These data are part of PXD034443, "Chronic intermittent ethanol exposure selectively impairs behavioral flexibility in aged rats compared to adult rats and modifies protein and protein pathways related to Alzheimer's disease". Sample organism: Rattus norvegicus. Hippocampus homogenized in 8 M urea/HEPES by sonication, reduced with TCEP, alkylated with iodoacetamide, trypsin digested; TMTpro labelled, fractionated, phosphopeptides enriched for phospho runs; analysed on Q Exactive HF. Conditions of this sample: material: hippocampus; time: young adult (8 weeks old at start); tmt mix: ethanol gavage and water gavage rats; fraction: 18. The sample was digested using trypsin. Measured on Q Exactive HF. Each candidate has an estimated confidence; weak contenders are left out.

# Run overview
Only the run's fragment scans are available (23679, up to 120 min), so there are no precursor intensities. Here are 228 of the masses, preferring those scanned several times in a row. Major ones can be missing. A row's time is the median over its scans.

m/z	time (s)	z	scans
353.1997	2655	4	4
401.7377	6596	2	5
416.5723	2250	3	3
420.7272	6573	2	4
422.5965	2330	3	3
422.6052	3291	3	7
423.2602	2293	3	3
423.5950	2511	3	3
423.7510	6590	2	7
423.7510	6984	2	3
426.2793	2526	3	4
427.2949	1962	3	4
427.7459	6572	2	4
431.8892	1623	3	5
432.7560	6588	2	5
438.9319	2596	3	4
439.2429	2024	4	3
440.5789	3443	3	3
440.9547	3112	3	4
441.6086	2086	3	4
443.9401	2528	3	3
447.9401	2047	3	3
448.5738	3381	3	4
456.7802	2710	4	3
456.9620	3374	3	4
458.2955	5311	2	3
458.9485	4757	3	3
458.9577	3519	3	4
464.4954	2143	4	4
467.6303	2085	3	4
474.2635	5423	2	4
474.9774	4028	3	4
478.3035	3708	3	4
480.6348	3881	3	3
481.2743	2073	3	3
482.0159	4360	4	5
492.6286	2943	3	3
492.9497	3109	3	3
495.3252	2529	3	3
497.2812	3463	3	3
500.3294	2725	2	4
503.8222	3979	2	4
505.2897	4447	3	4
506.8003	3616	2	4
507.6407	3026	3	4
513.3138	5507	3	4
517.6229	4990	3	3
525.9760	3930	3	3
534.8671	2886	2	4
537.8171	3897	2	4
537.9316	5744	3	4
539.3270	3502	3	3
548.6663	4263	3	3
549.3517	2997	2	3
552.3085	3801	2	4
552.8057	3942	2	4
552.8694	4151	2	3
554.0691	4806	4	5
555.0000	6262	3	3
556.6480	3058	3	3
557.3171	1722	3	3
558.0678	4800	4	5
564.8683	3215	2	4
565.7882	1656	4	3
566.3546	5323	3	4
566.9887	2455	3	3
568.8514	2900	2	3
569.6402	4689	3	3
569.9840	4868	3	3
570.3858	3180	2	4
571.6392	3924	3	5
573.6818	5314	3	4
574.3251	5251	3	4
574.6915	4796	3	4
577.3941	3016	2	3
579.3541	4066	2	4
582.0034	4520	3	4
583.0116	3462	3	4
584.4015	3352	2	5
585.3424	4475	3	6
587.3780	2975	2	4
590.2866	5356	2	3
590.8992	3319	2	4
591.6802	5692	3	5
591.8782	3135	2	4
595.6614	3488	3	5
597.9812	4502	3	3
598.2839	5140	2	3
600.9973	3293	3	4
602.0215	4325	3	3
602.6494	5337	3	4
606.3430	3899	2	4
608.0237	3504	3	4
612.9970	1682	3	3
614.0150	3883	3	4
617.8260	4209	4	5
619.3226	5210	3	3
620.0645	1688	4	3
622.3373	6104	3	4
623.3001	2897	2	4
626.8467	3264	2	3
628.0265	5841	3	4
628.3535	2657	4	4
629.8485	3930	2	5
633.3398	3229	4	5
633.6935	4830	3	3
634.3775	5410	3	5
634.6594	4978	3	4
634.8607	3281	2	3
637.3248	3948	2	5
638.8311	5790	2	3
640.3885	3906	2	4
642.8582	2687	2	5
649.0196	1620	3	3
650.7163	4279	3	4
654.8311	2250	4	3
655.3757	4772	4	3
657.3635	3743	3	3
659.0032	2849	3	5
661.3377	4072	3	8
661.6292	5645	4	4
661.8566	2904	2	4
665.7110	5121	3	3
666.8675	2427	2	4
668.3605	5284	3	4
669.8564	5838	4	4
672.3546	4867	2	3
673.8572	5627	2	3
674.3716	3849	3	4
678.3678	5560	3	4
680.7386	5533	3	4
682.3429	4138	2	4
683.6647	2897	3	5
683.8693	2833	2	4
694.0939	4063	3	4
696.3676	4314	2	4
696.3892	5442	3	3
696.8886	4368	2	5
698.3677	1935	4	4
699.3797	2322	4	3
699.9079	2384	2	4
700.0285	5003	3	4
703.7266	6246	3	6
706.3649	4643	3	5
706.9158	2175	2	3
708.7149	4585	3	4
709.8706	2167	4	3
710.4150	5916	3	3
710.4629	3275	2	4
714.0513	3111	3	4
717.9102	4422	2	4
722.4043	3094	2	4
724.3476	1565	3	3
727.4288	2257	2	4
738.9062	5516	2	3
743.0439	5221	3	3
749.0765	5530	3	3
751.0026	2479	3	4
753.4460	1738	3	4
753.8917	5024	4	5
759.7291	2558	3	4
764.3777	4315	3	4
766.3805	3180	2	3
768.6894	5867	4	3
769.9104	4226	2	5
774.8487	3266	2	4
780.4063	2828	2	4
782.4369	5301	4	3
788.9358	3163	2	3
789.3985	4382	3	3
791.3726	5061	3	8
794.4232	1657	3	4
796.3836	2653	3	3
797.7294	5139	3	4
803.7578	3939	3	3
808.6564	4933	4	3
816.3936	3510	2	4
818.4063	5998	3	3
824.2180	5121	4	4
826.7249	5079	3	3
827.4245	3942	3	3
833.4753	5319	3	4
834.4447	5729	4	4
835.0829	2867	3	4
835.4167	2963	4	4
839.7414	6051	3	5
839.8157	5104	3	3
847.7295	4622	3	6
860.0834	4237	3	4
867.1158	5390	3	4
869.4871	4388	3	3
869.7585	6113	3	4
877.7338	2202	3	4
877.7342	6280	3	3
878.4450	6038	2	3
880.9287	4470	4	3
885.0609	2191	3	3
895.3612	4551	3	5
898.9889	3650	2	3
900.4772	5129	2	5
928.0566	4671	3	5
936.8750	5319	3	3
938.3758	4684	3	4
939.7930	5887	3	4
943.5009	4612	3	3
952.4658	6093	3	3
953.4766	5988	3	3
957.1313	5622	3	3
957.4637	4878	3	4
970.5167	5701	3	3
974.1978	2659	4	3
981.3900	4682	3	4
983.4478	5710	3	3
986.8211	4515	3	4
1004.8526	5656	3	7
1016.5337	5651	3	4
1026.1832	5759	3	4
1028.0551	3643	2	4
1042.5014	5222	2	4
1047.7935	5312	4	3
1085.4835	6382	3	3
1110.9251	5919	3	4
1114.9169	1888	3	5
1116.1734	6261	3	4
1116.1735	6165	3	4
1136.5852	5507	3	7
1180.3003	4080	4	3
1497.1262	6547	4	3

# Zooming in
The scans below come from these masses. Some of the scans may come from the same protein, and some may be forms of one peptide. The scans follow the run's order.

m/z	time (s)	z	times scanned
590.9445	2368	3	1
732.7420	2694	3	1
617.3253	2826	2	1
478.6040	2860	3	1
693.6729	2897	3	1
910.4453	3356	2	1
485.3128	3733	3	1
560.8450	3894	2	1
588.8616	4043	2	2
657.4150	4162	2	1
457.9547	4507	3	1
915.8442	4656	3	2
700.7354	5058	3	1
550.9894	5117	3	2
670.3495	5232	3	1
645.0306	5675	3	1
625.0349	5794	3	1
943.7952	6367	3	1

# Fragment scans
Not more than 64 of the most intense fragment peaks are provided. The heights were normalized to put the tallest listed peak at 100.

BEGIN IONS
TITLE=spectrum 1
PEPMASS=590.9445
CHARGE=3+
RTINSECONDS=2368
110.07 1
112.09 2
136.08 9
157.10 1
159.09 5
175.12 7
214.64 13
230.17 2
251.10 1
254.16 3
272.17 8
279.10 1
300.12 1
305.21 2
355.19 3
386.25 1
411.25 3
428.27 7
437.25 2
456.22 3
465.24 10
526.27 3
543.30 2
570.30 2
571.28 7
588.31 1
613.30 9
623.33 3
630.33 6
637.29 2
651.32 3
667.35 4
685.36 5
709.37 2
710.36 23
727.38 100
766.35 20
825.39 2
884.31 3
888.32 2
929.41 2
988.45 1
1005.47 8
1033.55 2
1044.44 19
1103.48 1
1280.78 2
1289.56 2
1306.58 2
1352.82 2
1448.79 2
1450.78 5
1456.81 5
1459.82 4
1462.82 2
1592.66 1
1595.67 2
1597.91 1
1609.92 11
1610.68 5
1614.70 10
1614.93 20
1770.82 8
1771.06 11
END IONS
Proposed peptide: (tmtpro)-C(cam)WDYDPSDRPR
P(correct): 99%
Next best: none in contention
Source protein: Protein-tyrosine kinase 2-beta (Ptk2b, P70600)
Peak labels: 112.09 [imm(R-NH3)], 136.08 [imm(Y)], 159.09 [imm(W)], 175.12 [y1], 214.64 [y3^2+], 251.10 [int(DY-CO)], 254.16 [y2-H2O], 272.17 [y2], 279.10 [int(DY)], 300.12 [int(DPS)], 305.21 [whole tag], 355.19 [y6-H2O^2+], 411.25 [y3-NH3], 428.27 [y3], 437.25 [a1], 456.22 [int(PSDR)], 465.24 [b1], 526.27 [y4-NH3], 543.30 [y4], 613.30 [y5-NH3], 623.33 [a2], 630.33 [y5], 651.32 [b2], 709.37 [y6-H2O], 710.36 [y6-NH3], 727.38 [y6], 766.35 [b3], 825.39 [y7-NH3], 929.41 [b4], 988.45 [y8-NH3], 1005.47 [y8], 1044.44 [b5], 1103.48 [y9-NH3], 1289.56 [y10-NH3], 1306.58 [y10], 1770.82 [prec]

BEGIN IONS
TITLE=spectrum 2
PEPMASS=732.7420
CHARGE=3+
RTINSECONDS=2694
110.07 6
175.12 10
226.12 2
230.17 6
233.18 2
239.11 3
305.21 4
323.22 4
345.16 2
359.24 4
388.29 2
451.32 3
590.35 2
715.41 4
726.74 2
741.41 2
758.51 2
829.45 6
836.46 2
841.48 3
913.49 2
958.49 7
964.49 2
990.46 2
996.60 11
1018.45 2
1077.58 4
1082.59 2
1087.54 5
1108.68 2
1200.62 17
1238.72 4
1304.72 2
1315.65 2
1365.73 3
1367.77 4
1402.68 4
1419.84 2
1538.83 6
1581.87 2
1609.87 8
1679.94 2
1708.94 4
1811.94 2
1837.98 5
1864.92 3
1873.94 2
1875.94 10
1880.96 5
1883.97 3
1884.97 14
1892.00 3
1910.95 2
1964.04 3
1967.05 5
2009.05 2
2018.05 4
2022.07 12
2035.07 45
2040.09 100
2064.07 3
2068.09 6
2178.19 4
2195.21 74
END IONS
Proposed peptide: (tmtpro)-GK(tmtpro)SDIEENGAVEIAR
P(correct): 99%
Next best: none in contention
Source protein: cAMP-dependent protein kinase type II-beta regulatory subunit (Prkar2b, P12369)
Peak labels: 175.12 [y1], 305.21 [whole tag], 359.24 [y3], 715.41 [y7], 726.74 [prec-H2O^3+], 741.41 [b8^2+], 829.45 [y8], 958.49 [y9], 996.60 [b4], 1087.54 [y10], 1200.62 [y11], 1238.72 [b6], 1315.65 [y12], 1367.77 [b7], 1402.68 [y13], 1538.83 [b9], 1581.87 [a10], 1609.87 [b10], 1708.94 [b11], 1837.98 [b12]

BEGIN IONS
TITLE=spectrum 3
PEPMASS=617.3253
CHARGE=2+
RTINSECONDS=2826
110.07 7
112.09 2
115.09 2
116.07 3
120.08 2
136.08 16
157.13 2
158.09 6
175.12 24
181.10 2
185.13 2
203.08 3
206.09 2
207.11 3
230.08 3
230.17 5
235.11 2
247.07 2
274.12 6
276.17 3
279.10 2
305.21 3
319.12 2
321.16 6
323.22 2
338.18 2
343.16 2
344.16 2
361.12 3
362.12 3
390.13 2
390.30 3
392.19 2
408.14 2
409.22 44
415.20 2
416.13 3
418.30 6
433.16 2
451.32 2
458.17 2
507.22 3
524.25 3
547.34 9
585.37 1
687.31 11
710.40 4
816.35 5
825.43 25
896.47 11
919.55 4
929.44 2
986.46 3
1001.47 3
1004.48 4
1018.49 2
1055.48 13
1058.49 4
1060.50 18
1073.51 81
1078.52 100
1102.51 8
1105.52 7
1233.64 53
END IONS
Proposed peptide: (tmtpro)-IEYDAYR
P(correct): 50%
Next best: (tmtpro)-LEYDAYR - 50%
Mass alone cannot separate the I and L versions.
Source protein: Arfaptin-1 (Arfip1, Q9JHU5) (or a close relative)
Peak labels (top candidate): 112.09 [imm(R-NH3)], 136.08 [imm(Y)], 158.09 [y1-NH3], 175.12 [y1], 305.21 [whole tag], 321.16 [y2-NH3], 338.18 [y2], 390.13 [int(EYD-H2O)], 390.30 [a1], 392.19 [y3-NH3], 408.14 [int(EYD)], 409.22 [y3], 418.30 [b1], 507.22 [y4-NH3], 524.25 [y4], 547.34 [b2], 687.31 [y5], 710.40 [b3], 816.35 [y6], 825.43 [b4], 896.47 [b5], 1233.64 [prec]

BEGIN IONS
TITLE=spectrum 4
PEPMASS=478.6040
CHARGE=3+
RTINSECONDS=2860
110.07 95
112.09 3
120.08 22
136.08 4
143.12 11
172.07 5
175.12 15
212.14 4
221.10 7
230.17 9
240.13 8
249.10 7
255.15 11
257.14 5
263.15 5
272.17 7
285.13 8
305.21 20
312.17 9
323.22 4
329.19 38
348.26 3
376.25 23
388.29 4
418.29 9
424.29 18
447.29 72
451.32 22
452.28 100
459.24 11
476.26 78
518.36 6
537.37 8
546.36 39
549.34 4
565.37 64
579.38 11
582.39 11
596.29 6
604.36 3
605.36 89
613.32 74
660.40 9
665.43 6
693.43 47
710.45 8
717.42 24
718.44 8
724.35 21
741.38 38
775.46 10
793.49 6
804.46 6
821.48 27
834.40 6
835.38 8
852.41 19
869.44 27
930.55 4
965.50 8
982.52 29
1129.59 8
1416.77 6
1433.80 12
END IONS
Proposed peptide: (tmtpro)-FLQQHFGPR
P(correct): 99%
Next best: none in contention
Source protein: Pcyox1l protein (Pcyox1l, B5DEI0)
Peak labels: 110.07 [imm(H)], 112.09 [imm(R-NH3)], 120.08 [imm(F)], 175.12 [y1], 255.15 [y2-NH3], 257.14 [int(HF-CO)], 272.17 [y2], 285.13 [int(HF)], 305.21 [whole tag], 312.17 [y3-NH3], 329.19 [y3], 424.29 [a1], 452.28 [b1], 459.24 [y4-NH3], 476.26 [y4], 537.37 [a2], 565.37 [b2], 596.29 [y5-NH3], 613.32 [y5], 665.43 [a3], 693.43 [b3], 724.35 [y6-NH3], 741.38 [y6], 793.49 [a4], 804.46 [b4-NH3], 821.48 [b4], 852.41 [y7-NH3], 869.44 [y7], 965.50 [y8-NH3], 982.52 [y8], 1433.80 [prec]

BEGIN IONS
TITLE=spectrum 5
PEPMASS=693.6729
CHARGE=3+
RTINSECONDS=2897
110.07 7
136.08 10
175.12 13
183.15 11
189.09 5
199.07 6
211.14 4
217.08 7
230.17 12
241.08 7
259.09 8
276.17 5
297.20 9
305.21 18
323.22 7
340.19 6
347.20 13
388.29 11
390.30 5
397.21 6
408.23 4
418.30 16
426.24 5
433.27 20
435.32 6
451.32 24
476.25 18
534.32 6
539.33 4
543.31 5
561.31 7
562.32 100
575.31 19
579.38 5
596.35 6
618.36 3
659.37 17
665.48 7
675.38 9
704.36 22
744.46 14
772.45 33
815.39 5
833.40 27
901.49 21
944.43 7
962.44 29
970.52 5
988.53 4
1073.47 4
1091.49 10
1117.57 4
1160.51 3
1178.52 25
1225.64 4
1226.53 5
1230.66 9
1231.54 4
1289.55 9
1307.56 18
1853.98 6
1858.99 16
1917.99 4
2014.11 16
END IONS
Proposed peptide: (tmtpro)-QEPIESEEEEVEATR
P(correct): 99%
Next best: none in contention
Source protein: Histone deacetylase 4 (Hdac4, Q99P99)
Peak labels: 175.12 [y1], 183.15 [int(PI-CO)], 189.09 [int(ES-CO)], 199.07 [int(ES-H2O)], 211.14 [int(PI)], 217.08 [int(ES)], 241.08 [int(EE-H2O)], 259.09 [int(EE)], 276.17 [y2], 305.21 [whole tag], 340.19 [int(EPI)], 347.20 [y3], 433.27 [b1], 476.25 [y4], 534.32 [a2], 562.32 [b2], 575.31 [y5], 659.37 [b3], 704.36 [y6], 744.46 [a4], 772.45 [b4], 815.39 [y7-H2O], 833.40 [y7], 901.49 [b5], 944.43 [y8-H2O], 962.44 [y8], 970.52 [b6-H2O], 988.53 [b6], 1073.47 [y9-H2O], 1091.49 [y9], 1117.57 [b7], 1160.51 [y10-H2O], 1178.52 [y10], 1289.55 [y11-H2O], 1307.56 [y11]

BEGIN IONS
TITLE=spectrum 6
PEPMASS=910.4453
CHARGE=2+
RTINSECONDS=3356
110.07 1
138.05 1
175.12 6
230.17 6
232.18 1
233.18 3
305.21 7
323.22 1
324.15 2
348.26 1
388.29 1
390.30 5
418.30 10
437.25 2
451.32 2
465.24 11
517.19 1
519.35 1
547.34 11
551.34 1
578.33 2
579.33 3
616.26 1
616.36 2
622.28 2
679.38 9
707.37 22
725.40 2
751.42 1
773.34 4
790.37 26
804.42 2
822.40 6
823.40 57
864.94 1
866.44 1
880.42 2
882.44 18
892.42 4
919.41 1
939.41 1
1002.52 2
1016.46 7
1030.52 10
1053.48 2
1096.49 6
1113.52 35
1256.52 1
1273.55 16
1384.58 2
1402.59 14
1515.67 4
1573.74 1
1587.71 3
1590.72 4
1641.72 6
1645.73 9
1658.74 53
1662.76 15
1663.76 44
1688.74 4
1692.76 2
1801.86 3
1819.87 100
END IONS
Proposed peptide: (tmtpro)-LEC(cam)PPEPAGC(cam)MVR
P(correct): 99%
Next best: none in contention
Source protein: Myeloid-associated differentiation marker-like protein 2 (Myadml2, B2RZ87)
Peak labels: 175.12 [y1], 305.21 [whole tag], 324.15 [int(PPE)], 390.30 [a1], 418.30 [b1], 517.19 [int(PAGC(cam)M)], 519.35 [a2], 547.34 [b2], 616.26 [int(PAGC(cam)MV)], 622.28 [y5], 679.38 [a3], 707.37 [b3], 773.34 [y7-NH3], 790.37 [y7], 804.42 [b4], 919.41 [y8], 1002.52 [a6], 1016.46 [y9], 1030.52 [b6], 1096.49 [y10-NH3], 1113.52 [y10], 1256.52 [y11-NH3], 1273.55 [y11], 1384.58 [y12-H2O], 1402.59 [y12], 1819.87 [prec]

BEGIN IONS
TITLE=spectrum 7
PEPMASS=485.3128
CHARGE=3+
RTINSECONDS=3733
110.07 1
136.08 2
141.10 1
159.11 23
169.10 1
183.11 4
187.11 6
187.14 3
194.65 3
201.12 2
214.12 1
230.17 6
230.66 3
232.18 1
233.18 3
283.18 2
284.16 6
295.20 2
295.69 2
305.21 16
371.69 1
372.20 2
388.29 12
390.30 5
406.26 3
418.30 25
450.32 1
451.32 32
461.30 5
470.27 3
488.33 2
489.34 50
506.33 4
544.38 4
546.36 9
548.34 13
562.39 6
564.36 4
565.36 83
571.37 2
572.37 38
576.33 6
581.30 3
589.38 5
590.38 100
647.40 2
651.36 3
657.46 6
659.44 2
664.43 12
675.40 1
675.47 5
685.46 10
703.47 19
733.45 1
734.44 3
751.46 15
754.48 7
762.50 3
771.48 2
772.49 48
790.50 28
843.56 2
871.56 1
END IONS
Proposed peptide: (tmtpro)-LATISVNK(tmtpro)
P(correct): 99%
Next best: none in contention
Source protein: Pcyox1l protein (Pcyox1l, B5DEI0)
Peak labels: 159.11 [int(SV-CO)], 169.10 [int(SV-H2O)], 183.11 [int(IS-H2O)], 187.11 [int(SV)], 201.12 [int(IS)], 214.12 [int(VN)], 283.18 [y2^2+], 305.21 [whole tag], 390.30 [a1], 418.30 [b1], 451.32 [y1], 489.34 [b2], 548.34 [y2-NH3], 562.39 [a3], 565.36 [y2], 572.37 [b3-H2O], 590.38 [b3], 647.40 [y3-NH3], 664.43 [y3], 675.47 [a4], 685.46 [b4-H2O], 703.47 [b4], 733.45 [y4-H2O], 734.44 [y4-NH3], 751.46 [y4], 762.50 [a5], 772.49 [b5-H2O], 790.50 [b5], 871.56 [b6-H2O]

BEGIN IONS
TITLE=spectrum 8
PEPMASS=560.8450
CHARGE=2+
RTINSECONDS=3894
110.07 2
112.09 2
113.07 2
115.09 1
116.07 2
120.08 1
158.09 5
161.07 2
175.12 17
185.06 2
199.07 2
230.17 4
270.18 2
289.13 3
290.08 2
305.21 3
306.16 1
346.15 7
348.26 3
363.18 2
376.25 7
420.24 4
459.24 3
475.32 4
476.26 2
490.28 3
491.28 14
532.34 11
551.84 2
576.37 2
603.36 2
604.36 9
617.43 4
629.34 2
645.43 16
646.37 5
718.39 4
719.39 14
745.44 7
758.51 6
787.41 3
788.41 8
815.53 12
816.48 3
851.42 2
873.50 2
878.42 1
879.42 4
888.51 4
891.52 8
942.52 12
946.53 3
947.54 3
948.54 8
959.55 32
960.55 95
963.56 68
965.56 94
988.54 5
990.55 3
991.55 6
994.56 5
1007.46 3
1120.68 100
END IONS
Proposed peptide: (tmtpro)-AVGLLGMR
P(correct): 99%
Next best: none in contention
Source protein: IQ motif and SEC7 domain-containing protein 3 (Iqsec3, Q76M68)
Peak labels: 112.09 [imm(R-NH3)], 158.09 [y1-NH3], 175.12 [y1], 289.13 [y2-NH3], 305.21 [whole tag], 306.16 [y2], 346.15 [y3-NH3], 348.26 [a1], 363.18 [y3], 376.25 [b1], 459.24 [y4-NH3], 475.32 [b2], 476.26 [y4], 532.34 [b3], 551.84 [prec-H2O^2+], 617.43 [a4], 629.34 [y6-NH3], 645.43 [b4], 646.37 [y6], 745.44 [y7], 758.51 [b5], 815.53 [b6], 1120.68 [prec]

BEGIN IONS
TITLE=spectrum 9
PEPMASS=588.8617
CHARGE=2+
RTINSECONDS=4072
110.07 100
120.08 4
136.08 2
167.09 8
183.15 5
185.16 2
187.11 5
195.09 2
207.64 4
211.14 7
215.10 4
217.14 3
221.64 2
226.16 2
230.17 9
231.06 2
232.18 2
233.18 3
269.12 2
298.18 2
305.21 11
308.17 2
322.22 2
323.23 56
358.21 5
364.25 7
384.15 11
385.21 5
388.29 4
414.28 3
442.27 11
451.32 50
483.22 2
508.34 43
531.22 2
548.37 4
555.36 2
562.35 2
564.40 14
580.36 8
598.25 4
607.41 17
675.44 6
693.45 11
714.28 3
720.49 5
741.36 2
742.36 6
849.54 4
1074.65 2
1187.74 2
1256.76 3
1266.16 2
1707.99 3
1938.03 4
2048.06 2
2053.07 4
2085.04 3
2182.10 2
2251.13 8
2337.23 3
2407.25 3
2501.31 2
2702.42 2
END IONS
Proposed peptide: DVIGVLEK(tmtpro)
P(correct): 99%
Next best: none in contention
Source protein: Protein-tyrosine kinase 2-beta (Ptk2b, P70600)
Peak labels: 187.11 [a2], 215.10 [b2], 305.21 [whole tag], 385.21 [b4], 451.32 [y1], 562.35 [y2-H2O], 580.36 [y2], 675.44 [y3-H2O], 693.45 [y3], 849.54 [y5]

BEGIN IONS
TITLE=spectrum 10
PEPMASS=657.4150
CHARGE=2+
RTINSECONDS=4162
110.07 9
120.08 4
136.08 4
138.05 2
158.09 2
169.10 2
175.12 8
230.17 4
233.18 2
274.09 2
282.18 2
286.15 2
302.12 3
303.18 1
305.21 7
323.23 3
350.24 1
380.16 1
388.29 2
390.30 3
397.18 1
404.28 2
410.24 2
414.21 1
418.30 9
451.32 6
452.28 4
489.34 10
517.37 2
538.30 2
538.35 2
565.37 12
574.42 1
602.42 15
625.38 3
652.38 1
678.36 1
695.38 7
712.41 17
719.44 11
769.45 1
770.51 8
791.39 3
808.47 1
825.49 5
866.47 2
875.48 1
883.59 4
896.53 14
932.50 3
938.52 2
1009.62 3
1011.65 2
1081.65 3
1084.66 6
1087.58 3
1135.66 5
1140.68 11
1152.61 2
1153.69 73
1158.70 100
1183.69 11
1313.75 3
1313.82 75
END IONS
Proposed peptide: (tmtpro)-LALPALQQR
P(correct): 99%
Next best: none in contention
Source protein: Histone deacetylase 4 (Hdac4, Q99P99)
Peak labels: 158.09 [y1-NH3], 175.12 [y1], 282.18 [int(ALP)], 286.15 [y2-NH3], 303.18 [y2], 305.21 [whole tag], 390.30 [a1], 410.24 [int(PALQ)], 414.21 [y3-NH3], 418.30 [b1], 489.34 [b2], 538.30 [int(PALQQ)], 574.42 [a3], 602.42 [b3], 695.38 [y6-NH3], 712.41 [y6], 770.51 [b5], 808.47 [y7-NH3], 825.49 [y7], 883.59 [b6], 896.53 [y8], 1011.65 [b7], 1313.82 [prec]

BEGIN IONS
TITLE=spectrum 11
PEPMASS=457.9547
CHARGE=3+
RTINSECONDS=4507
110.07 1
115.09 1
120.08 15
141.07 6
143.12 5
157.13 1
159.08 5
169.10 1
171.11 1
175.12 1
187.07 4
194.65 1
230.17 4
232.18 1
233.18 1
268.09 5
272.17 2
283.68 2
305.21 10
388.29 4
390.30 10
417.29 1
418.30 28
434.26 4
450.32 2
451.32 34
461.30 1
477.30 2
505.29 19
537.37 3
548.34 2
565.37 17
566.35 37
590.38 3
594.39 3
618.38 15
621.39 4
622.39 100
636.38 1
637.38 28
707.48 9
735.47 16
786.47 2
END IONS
Proposed peptide: (tmtpro)-LFGIADK(tmtpro)
P(correct): 99%
Next best: none in contention
Source protein: histidine--tRNA ligase (Hars2, F1M9C9)
Peak labels: 120.08 [imm(F)], 143.12 [int(GI-CO)], 159.08 [int(AD-CO)], 171.11 [int(GI)], 187.07 [int(AD)], 283.68 [y2^2+], 305.21 [whole tag], 390.30 [a1], 418.30 [b1], 451.32 [y1], 537.37 [a2], 548.34 [y2-H2O], 565.37 [b2], 566.35 [y2], 594.39 [a3], 622.39 [b3], 637.38 [y3], 707.48 [a4], 735.47 [b4]

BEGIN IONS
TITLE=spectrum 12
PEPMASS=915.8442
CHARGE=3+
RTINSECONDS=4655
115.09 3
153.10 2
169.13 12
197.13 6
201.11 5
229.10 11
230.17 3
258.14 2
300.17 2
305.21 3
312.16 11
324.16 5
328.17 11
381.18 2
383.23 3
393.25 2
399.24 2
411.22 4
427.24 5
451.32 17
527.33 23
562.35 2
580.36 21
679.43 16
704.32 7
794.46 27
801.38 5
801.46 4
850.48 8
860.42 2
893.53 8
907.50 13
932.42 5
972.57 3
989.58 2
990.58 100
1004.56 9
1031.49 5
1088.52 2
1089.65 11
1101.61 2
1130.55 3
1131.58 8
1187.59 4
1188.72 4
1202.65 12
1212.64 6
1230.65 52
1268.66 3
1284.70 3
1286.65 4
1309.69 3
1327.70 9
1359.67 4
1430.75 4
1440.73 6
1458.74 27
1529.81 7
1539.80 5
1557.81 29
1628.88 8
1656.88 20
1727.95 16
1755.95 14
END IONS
Proposed peptide: VGTLRPPEGPPEPMVVVPVDVEK(tmtpro)
P(correct): 99%
Next best: none in contention
Source protein: Protein-tyrosine kinase 2-beta (Ptk2b, P70600)
Peak labels: 169.13 [int(VP-CO)], 197.13 [int(VP)], 201.11 [int(PM-CO)], 229.10 [int(PM)], 258.14 [b3], 305.21 [whole tag], 312.16 [int(PVD)], 324.16 [int(PPE)], 328.17 [int(PMV)], 381.18 [int(PPEG)], 411.22 [int(VPVD)], 427.24 [int(PMVV)], 451.32 [y1], 527.33 [b5], 562.35 [y2-H2O], 580.36 [y2], 679.43 [y3], 794.46 [y4], 850.48 [b8], 893.53 [y5], 907.50 [b9], 972.57 [y6-H2O], 990.58 [y6], 1004.56 [b10], 1089.65 [y7], 1101.61 [b11], 1188.72 [y8], 1202.65 [a12], 1212.64 [b12-H2O], 1230.65 [b12], 1309.69 [b13-H2O], 1327.70 [b13], 1430.75 [a14], 1440.73 [b14-H2O], 1458.74 [b14], 1529.81 [a15], 1539.80 [b15-H2O], 1557.81 [b15], 1628.88 [a16], 1656.88 [b16], 1727.95 [a17], 1755.95 [b17]

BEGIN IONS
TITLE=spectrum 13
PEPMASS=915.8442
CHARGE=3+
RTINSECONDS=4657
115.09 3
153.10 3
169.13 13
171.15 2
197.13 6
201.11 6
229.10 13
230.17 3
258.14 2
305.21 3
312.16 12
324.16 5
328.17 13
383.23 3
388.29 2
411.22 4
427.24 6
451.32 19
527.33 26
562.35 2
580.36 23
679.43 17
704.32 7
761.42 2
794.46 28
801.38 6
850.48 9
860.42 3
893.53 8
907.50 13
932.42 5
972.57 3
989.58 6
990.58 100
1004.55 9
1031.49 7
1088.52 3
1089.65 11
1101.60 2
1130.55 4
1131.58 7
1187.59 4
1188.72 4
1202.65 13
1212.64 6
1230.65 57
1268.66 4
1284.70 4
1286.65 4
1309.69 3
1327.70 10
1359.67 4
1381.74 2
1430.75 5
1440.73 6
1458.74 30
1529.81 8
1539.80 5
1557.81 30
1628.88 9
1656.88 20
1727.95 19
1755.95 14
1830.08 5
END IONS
Same precursor as scan 12 and at about the same time. The peaks in common include that scan's y1, y2, y3, y4, y5, y6, y7 and y8.
Proposed peptide: VGTLRPPEGPPEPMVVVPVDVEK(tmtpro)
P(correct): 99%
Next best: none in contention
Source protein: Protein-tyrosine kinase 2-beta (Ptk2b, P70600)
Peak labels: 169.13 [int(VP-CO)], 197.13 [int(VP)], 201.11 [int(PM-CO)], 229.10 [int(PM)], 258.14 [b3], 305.21 [whole tag], 312.16 [int(PVD)], 324.16 [int(PPE)], 328.17 [int(PMV)], 411.22 [int(VPVD)], 427.24 [int(PMVV)], 451.32 [y1], 527.33 [b5], 562.35 [y2-H2O], 580.36 [y2], 679.43 [y3], 794.46 [y4], 850.48 [b8], 893.53 [y5], 907.50 [b9], 972.57 [y6-H2O], 990.58 [y6], 1004.55 [b10], 1089.65 [y7], 1101.60 [b11], 1188.72 [y8], 1202.65 [a12], 1212.64 [b12-H2O], 1230.65 [b12], 1309.69 [b13-H2O], 1327.70 [b13], 1430.75 [a14], 1440.73 [b14-H2O], 1458.74 [b14], 1529.81 [a15], 1539.80 [b15-H2O], 1557.81 [b15], 1628.88 [a16], 1656.88 [b16], 1727.95 [a17], 1755.95 [b17]

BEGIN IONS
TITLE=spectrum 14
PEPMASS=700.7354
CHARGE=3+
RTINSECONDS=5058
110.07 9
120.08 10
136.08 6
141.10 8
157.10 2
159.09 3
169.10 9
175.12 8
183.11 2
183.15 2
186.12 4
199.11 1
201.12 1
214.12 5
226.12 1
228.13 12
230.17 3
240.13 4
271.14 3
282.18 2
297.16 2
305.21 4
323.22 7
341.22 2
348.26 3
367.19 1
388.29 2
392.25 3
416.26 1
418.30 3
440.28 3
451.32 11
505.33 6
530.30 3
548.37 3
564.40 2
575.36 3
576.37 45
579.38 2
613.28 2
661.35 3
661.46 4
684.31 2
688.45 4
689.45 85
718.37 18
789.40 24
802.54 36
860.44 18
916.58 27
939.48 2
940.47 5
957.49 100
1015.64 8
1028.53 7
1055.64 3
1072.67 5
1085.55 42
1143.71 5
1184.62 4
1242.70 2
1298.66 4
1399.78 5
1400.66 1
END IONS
Proposed peptide: (tmtpro)-SLAILNVGAPAAGMNAAVR
P(correct): 99%
Next best: none in contention
Source protein: ATP-dependent 6-phosphofructokinase, liver type (Pfkl, P30835)
Peak labels: 141.10 [int(AP-CO)], 157.10 [int(VG)], 169.10 [int(AP)], 175.12 [y1], 186.12 [int(NV-CO)], 214.12 [int(NV)], 226.12 [int(GAP)], 228.13 [int(LN)], 240.13 [int(APA)], 271.14 [int(NVG)], 297.16 [int(GAPA)], 305.21 [whole tag], 341.22 [int(ILN)], 392.25 [b1], 416.26 [y4], 505.33 [b2], 530.30 [y5], 548.37 [a3], 576.37 [b3], 661.35 [y6], 661.46 [a4], 689.45 [b4], 718.37 [y7], 789.40 [y8], 802.54 [b5], 860.44 [y9], 916.58 [b6], 940.47 [y10-NH3], 957.49 [y10], 1015.64 [b7], 1028.53 [y11], 1055.64 [b8-NH3], 1072.67 [b8], 1085.55 [y12], 1143.71 [b9], 1184.62 [y13], 1298.66 [y14]

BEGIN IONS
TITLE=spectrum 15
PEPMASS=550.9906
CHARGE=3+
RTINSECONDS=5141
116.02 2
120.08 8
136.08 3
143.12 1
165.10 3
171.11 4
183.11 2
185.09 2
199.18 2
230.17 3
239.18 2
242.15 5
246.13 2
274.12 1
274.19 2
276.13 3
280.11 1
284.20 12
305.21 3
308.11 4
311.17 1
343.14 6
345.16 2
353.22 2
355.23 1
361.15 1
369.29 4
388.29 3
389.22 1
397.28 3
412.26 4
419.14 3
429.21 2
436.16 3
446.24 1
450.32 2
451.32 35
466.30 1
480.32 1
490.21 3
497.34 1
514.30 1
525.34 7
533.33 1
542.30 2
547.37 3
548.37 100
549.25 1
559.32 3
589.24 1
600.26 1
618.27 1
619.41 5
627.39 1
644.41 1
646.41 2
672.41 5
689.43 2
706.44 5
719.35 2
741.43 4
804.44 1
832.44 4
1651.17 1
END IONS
Proposed peptide: IGLIQFC(cam)LSAPK(tmtpro)
P(correct): 99%
Next best: none in contention
Source protein: T-complex protein 1 subunit delta (Cct4, Q7TPB1)
Peak labels: 120.08 [imm(F)], 143.12 [a2], 171.11 [b2], 242.15 [int(IQ)], 246.13 [int(C(cam)L-CO)], 274.12 [int(C(cam)L)], 276.13 [int(QF)], 280.11 [int(FC(cam)-CO)], 284.20 [b3], 305.21 [whole tag], 308.11 [int(FC(cam))], 343.14 [int(C(cam)LS-H2O)], 355.23 [int(LIQ)], 361.15 [int(C(cam)LS)], 369.29 [a4], 389.22 [int(IQF)], 397.28 [b4], 412.26 [int(GLIQ)], 436.16 [int(QFC(cam))], 451.32 [y1], 497.34 [a5], 525.34 [b5], 548.37 [y2], 549.25 [int(IQFC(cam))], 619.41 [y3], 644.41 [a6], 672.41 [b6], 706.44 [y4], 804.44 [a7], 832.44 [b7]

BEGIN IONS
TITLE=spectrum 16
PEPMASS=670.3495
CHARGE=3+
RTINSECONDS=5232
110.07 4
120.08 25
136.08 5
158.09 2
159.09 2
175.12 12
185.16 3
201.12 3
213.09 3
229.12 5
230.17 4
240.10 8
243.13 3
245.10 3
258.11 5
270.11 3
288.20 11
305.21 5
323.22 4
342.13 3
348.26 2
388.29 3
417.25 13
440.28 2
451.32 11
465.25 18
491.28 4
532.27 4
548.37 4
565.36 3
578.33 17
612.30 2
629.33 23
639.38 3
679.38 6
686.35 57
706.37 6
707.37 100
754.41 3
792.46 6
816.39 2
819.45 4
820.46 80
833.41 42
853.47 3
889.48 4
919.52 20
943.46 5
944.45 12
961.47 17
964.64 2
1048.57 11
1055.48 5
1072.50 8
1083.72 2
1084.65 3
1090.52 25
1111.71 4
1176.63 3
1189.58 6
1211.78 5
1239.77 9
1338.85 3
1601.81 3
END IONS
Proposed peptide: (tmtpro)-C(cam)LELVEQFGPDELR
P(correct): 99%
Next best: none in contention
Source protein: FAST kinase domain-containing protein 4 (Tbrg4, Q5M9G9)
Peak labels: 120.08 [imm(F)], 158.09 [y1-NH3], 175.12 [y1], 201.12 [int(VE-CO)], 213.09 [int(PD)], 229.12 [int(VE)], 240.10 [int(EQ-H2O)], 243.13 [int(LE)], 258.11 [int(EQ)], 270.11 [int(GPD)], 288.20 [y2], 305.21 [whole tag], 342.13 [int(PDE)], 417.25 [y3], 465.25 [b1], 532.27 [y4], 578.33 [b2], 612.30 [y5-NH3], 629.33 [y5], 679.38 [a3], 686.35 [y6], 707.37 [b3], 792.46 [a4], 816.39 [y7-NH3], 820.46 [b4], 833.41 [y7], 919.52 [b5], 943.46 [y8-H2O], 944.45 [y8-NH3], 961.47 [y8], 1048.57 [b6], 1072.50 [y9-H2O], 1090.52 [y9], 1176.63 [b7], 1189.58 [y10]

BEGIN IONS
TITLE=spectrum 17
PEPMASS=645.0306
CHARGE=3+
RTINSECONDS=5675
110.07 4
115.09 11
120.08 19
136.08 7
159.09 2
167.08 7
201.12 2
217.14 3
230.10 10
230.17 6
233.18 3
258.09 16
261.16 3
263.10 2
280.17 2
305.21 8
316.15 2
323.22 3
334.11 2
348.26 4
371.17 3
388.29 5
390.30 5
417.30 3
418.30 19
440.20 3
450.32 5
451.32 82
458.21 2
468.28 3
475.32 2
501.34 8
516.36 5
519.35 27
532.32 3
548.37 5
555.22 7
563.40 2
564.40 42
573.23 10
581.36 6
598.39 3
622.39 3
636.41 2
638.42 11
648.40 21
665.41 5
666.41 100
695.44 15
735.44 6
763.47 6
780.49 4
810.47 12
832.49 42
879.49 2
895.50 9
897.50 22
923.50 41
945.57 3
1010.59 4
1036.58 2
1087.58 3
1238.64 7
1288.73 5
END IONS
Proposed peptide: (tmtpro)-ITFPC(cam)ISDMIK(tmtpro)
P(correct): 99%
Next best: none in contention
Source protein: Tyrosine-protein kinase Lyn (Lyn, Q07014)
Peak labels: 120.08 [imm(F)], 201.12 [int(IS)], 230.10 [int(PC(cam)-CO)], 258.09 [int(PC(cam))], 305.21 [whole tag], 316.15 [int(ISD)], 334.11 [int(SDM)], 371.17 [int(PC(cam)I)], 390.30 [a1], 418.30 [b1], 451.32 [y1], 458.21 [int(PC(cam)IS)], 501.34 [b2-H2O], 519.35 [b2], 564.40 [y2], 573.23 [int(PC(cam)ISD)], 638.42 [a3], 648.40 [b3-H2O], 666.41 [b3], 695.44 [y3], 763.47 [b4], 810.47 [y4], 879.49 [y5-H2O], 895.50 [a5], 897.50 [y5], 923.50 [b5], 1010.59 [y6], 1036.58 [b6], 1238.64 [b8]

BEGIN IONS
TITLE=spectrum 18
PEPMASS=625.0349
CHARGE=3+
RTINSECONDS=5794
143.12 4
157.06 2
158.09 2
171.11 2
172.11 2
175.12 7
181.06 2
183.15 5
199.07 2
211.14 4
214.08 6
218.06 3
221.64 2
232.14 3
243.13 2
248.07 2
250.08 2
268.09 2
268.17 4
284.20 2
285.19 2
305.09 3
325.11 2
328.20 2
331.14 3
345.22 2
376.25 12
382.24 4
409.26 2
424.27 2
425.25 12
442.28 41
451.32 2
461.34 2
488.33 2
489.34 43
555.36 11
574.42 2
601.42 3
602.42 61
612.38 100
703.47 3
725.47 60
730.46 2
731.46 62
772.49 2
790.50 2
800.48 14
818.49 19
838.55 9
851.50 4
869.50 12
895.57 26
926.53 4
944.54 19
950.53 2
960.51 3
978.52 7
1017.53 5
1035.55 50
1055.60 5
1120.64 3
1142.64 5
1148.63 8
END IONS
Proposed peptide: (tmtpro)-ALLESC(cam)GLLGLPLGR
P(correct): 99%
Next best: none in contention
Source protein: IQ motif and SEC7 domain-containing protein 3 (Iqsec3, Q76M68)
Peak labels: 143.12 [int(GL-CO)], 158.09 [y1-NH3], 171.11 [int(GL)], 175.12 [y1], 183.15 [int(LP-CO)], 211.14 [int(LP)], 218.06 [int(C(cam)G)], 221.64 [y4^2+], 232.14 [y2], 243.13 [int(LE)], 248.07 [int(SC(cam))], 268.17 [int(GLP)], 284.20 [int(GLL)], 305.09 [int(SC(cam)G)], 328.20 [y3-NH3], 331.14 [int(C(cam)GL)], 345.22 [y3], 376.25 [b1], 424.27 [y4-H2O], 425.25 [y4-NH3], 442.28 [y4], 461.34 [a2], 489.34 [b2], 555.36 [y5], 574.42 [a3], 602.42 [b3], 612.38 [y6], 703.47 [a4], 725.47 [y7], 731.46 [b4], 790.50 [a5], 800.48 [b5-H2O], 818.49 [b5], 838.55 [y8], 895.57 [y9], 950.53 [a6], 960.51 [b6-H2O], 978.52 [b6], 1017.53 [b7-H2O], 1035.55 [b7], 1055.60 [y10], 1120.64 [a8], 1142.64 [y11], 1148.63 [b8]

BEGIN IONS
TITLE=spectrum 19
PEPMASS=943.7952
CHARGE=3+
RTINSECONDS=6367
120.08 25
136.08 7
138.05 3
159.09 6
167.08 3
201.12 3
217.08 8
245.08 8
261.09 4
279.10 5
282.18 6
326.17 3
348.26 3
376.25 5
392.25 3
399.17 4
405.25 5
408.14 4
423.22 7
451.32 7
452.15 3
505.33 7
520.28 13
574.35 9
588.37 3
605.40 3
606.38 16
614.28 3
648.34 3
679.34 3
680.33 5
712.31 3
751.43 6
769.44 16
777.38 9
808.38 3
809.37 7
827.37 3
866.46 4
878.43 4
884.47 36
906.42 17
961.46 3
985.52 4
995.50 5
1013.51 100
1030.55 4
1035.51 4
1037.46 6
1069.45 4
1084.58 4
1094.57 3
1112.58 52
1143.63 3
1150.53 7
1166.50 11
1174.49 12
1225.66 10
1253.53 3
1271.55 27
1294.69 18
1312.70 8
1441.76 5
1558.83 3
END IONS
Proposed peptide: (tmtpro)-SLTYDEVISFVPPPLDQEEMES
P(correct): 99%
Next best: none in contention
Source protein: Mitogen-activated protein kinase 14 (Mapk14, P70618)
Peak labels: 120.08 [imm(F)], 136.08 [imm(Y)], 201.12 [int(IS)], 217.08 [y2-H2O], 245.08 [int(DE)], 261.09 [int(EM)], 279.10 [int(YD)], 326.17 [int(PLD)], 392.25 [b1], 405.25 [int(PPPL)], 408.14 [int(YDE)], 423.22 [int(PPLD)], 505.33 [b2], 520.28 [int(PPPLD)], 588.37 [b3-H2O], 606.38 [b3], 648.34 [int(PPPLDQ)], 680.33 [int(PPLDQE)], 712.31 [int(PLDQEE)], 751.43 [b4-H2O], 769.44 [b4], 866.46 [b5-H2O], 884.47 [b5], 985.52 [a6], 995.50 [b6-H2O], 1013.51 [b6], 1084.58 [a7], 1094.57 [b7-H2O], 1112.58 [b7], 1174.49 [y10], 1225.66 [b8], 1253.53 [y11-H2O], 1271.55 [y11], 1294.69 [b9-H2O], 1312.70 [b9], 1441.76 [b10-H2O], 1558.83 [b11]

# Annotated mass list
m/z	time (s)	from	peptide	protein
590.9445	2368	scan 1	(tmtpro)-C(cam)WDYDPSDRPR	Ptk2b
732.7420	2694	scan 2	(tmtpro)-GK(tmtpro)SDIEENGAVEIAR	Prkar2b
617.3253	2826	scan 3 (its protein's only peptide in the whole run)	(tmtpro)-IEYDAYR (I or L uncertain)	Arfip1 (or a close relative) (rests on one peptide)
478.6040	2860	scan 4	(tmtpro)-FLQQHFGPR	Pcyox1l
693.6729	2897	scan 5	(tmtpro)-QEPIESEEEEVEATR	Hdac4
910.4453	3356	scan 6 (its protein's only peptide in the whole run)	(tmtpro)-LEC(cam)PPEPAGC(cam)MVR	Myadml2 (rests on one peptide)
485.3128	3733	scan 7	(tmtpro)-LATISVNK(tmtpro)	Pcyox1l
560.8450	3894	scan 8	(tmtpro)-AVGLLGMR	Iqsec3
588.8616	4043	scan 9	DVIGVLEK(tmtpro)	Ptk2b
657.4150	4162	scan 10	(tmtpro)-LALPALQQR	Hdac4
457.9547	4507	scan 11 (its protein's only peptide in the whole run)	(tmtpro)-LFGIADK(tmtpro)	Hars2 (rests on one peptide)
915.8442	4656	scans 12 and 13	VGTLRPPEGPPEPMVVVPVDVEK(tmtpro)	Ptk2b
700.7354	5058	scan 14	(tmtpro)-SLAILNVGAPAAGMNAAVR	Pfkl
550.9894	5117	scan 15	IGLIQFC(cam)LSAPK(tmtpro)	Cct4
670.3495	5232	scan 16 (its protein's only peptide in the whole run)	(tmtpro)-C(cam)LELVEQFGPDELR	Tbrg4 (rests on one peptide)
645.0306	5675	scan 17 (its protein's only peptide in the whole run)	(tmtpro)-ITFPC(cam)ISDMIK(tmtpro)	Lyn (rests on one peptide)
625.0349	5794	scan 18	(tmtpro)-ALLESC(cam)GLLGLPLGR	Iqsec3
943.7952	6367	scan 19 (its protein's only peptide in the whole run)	(tmtpro)-SLTYDEVISFVPPPLDQEEMES	Mapk14 (rests on one peptide)

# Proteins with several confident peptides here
- Scans 1, 9, 12 and 13: 3 peptides of Protein-tyrosine kinase 2-beta (Ptk2b, P70600). These scans cover residues 13-35, 633-640 and 661-671 of its 1009 residues.
- Scans 4 and 7: 2 peptides of Pcyox1l protein (Pcyox1l, B5DEI0). These scans cover residues 44-52 and 67-74 of its 494 residues.
- Scans 5 and 10: 2 peptides of Histone deacetylase 4 (Hdac4, Q99P99). These scans cover residues 375-383 and 558-572 of its 1077 residues.
- Scans 8 and 18: 2 peptides of IQ motif and SEC7 domain-containing protein 3 (Iqsec3, Q76M68). These scans cover residues 365-379 and 924-931 of its 1194 residues.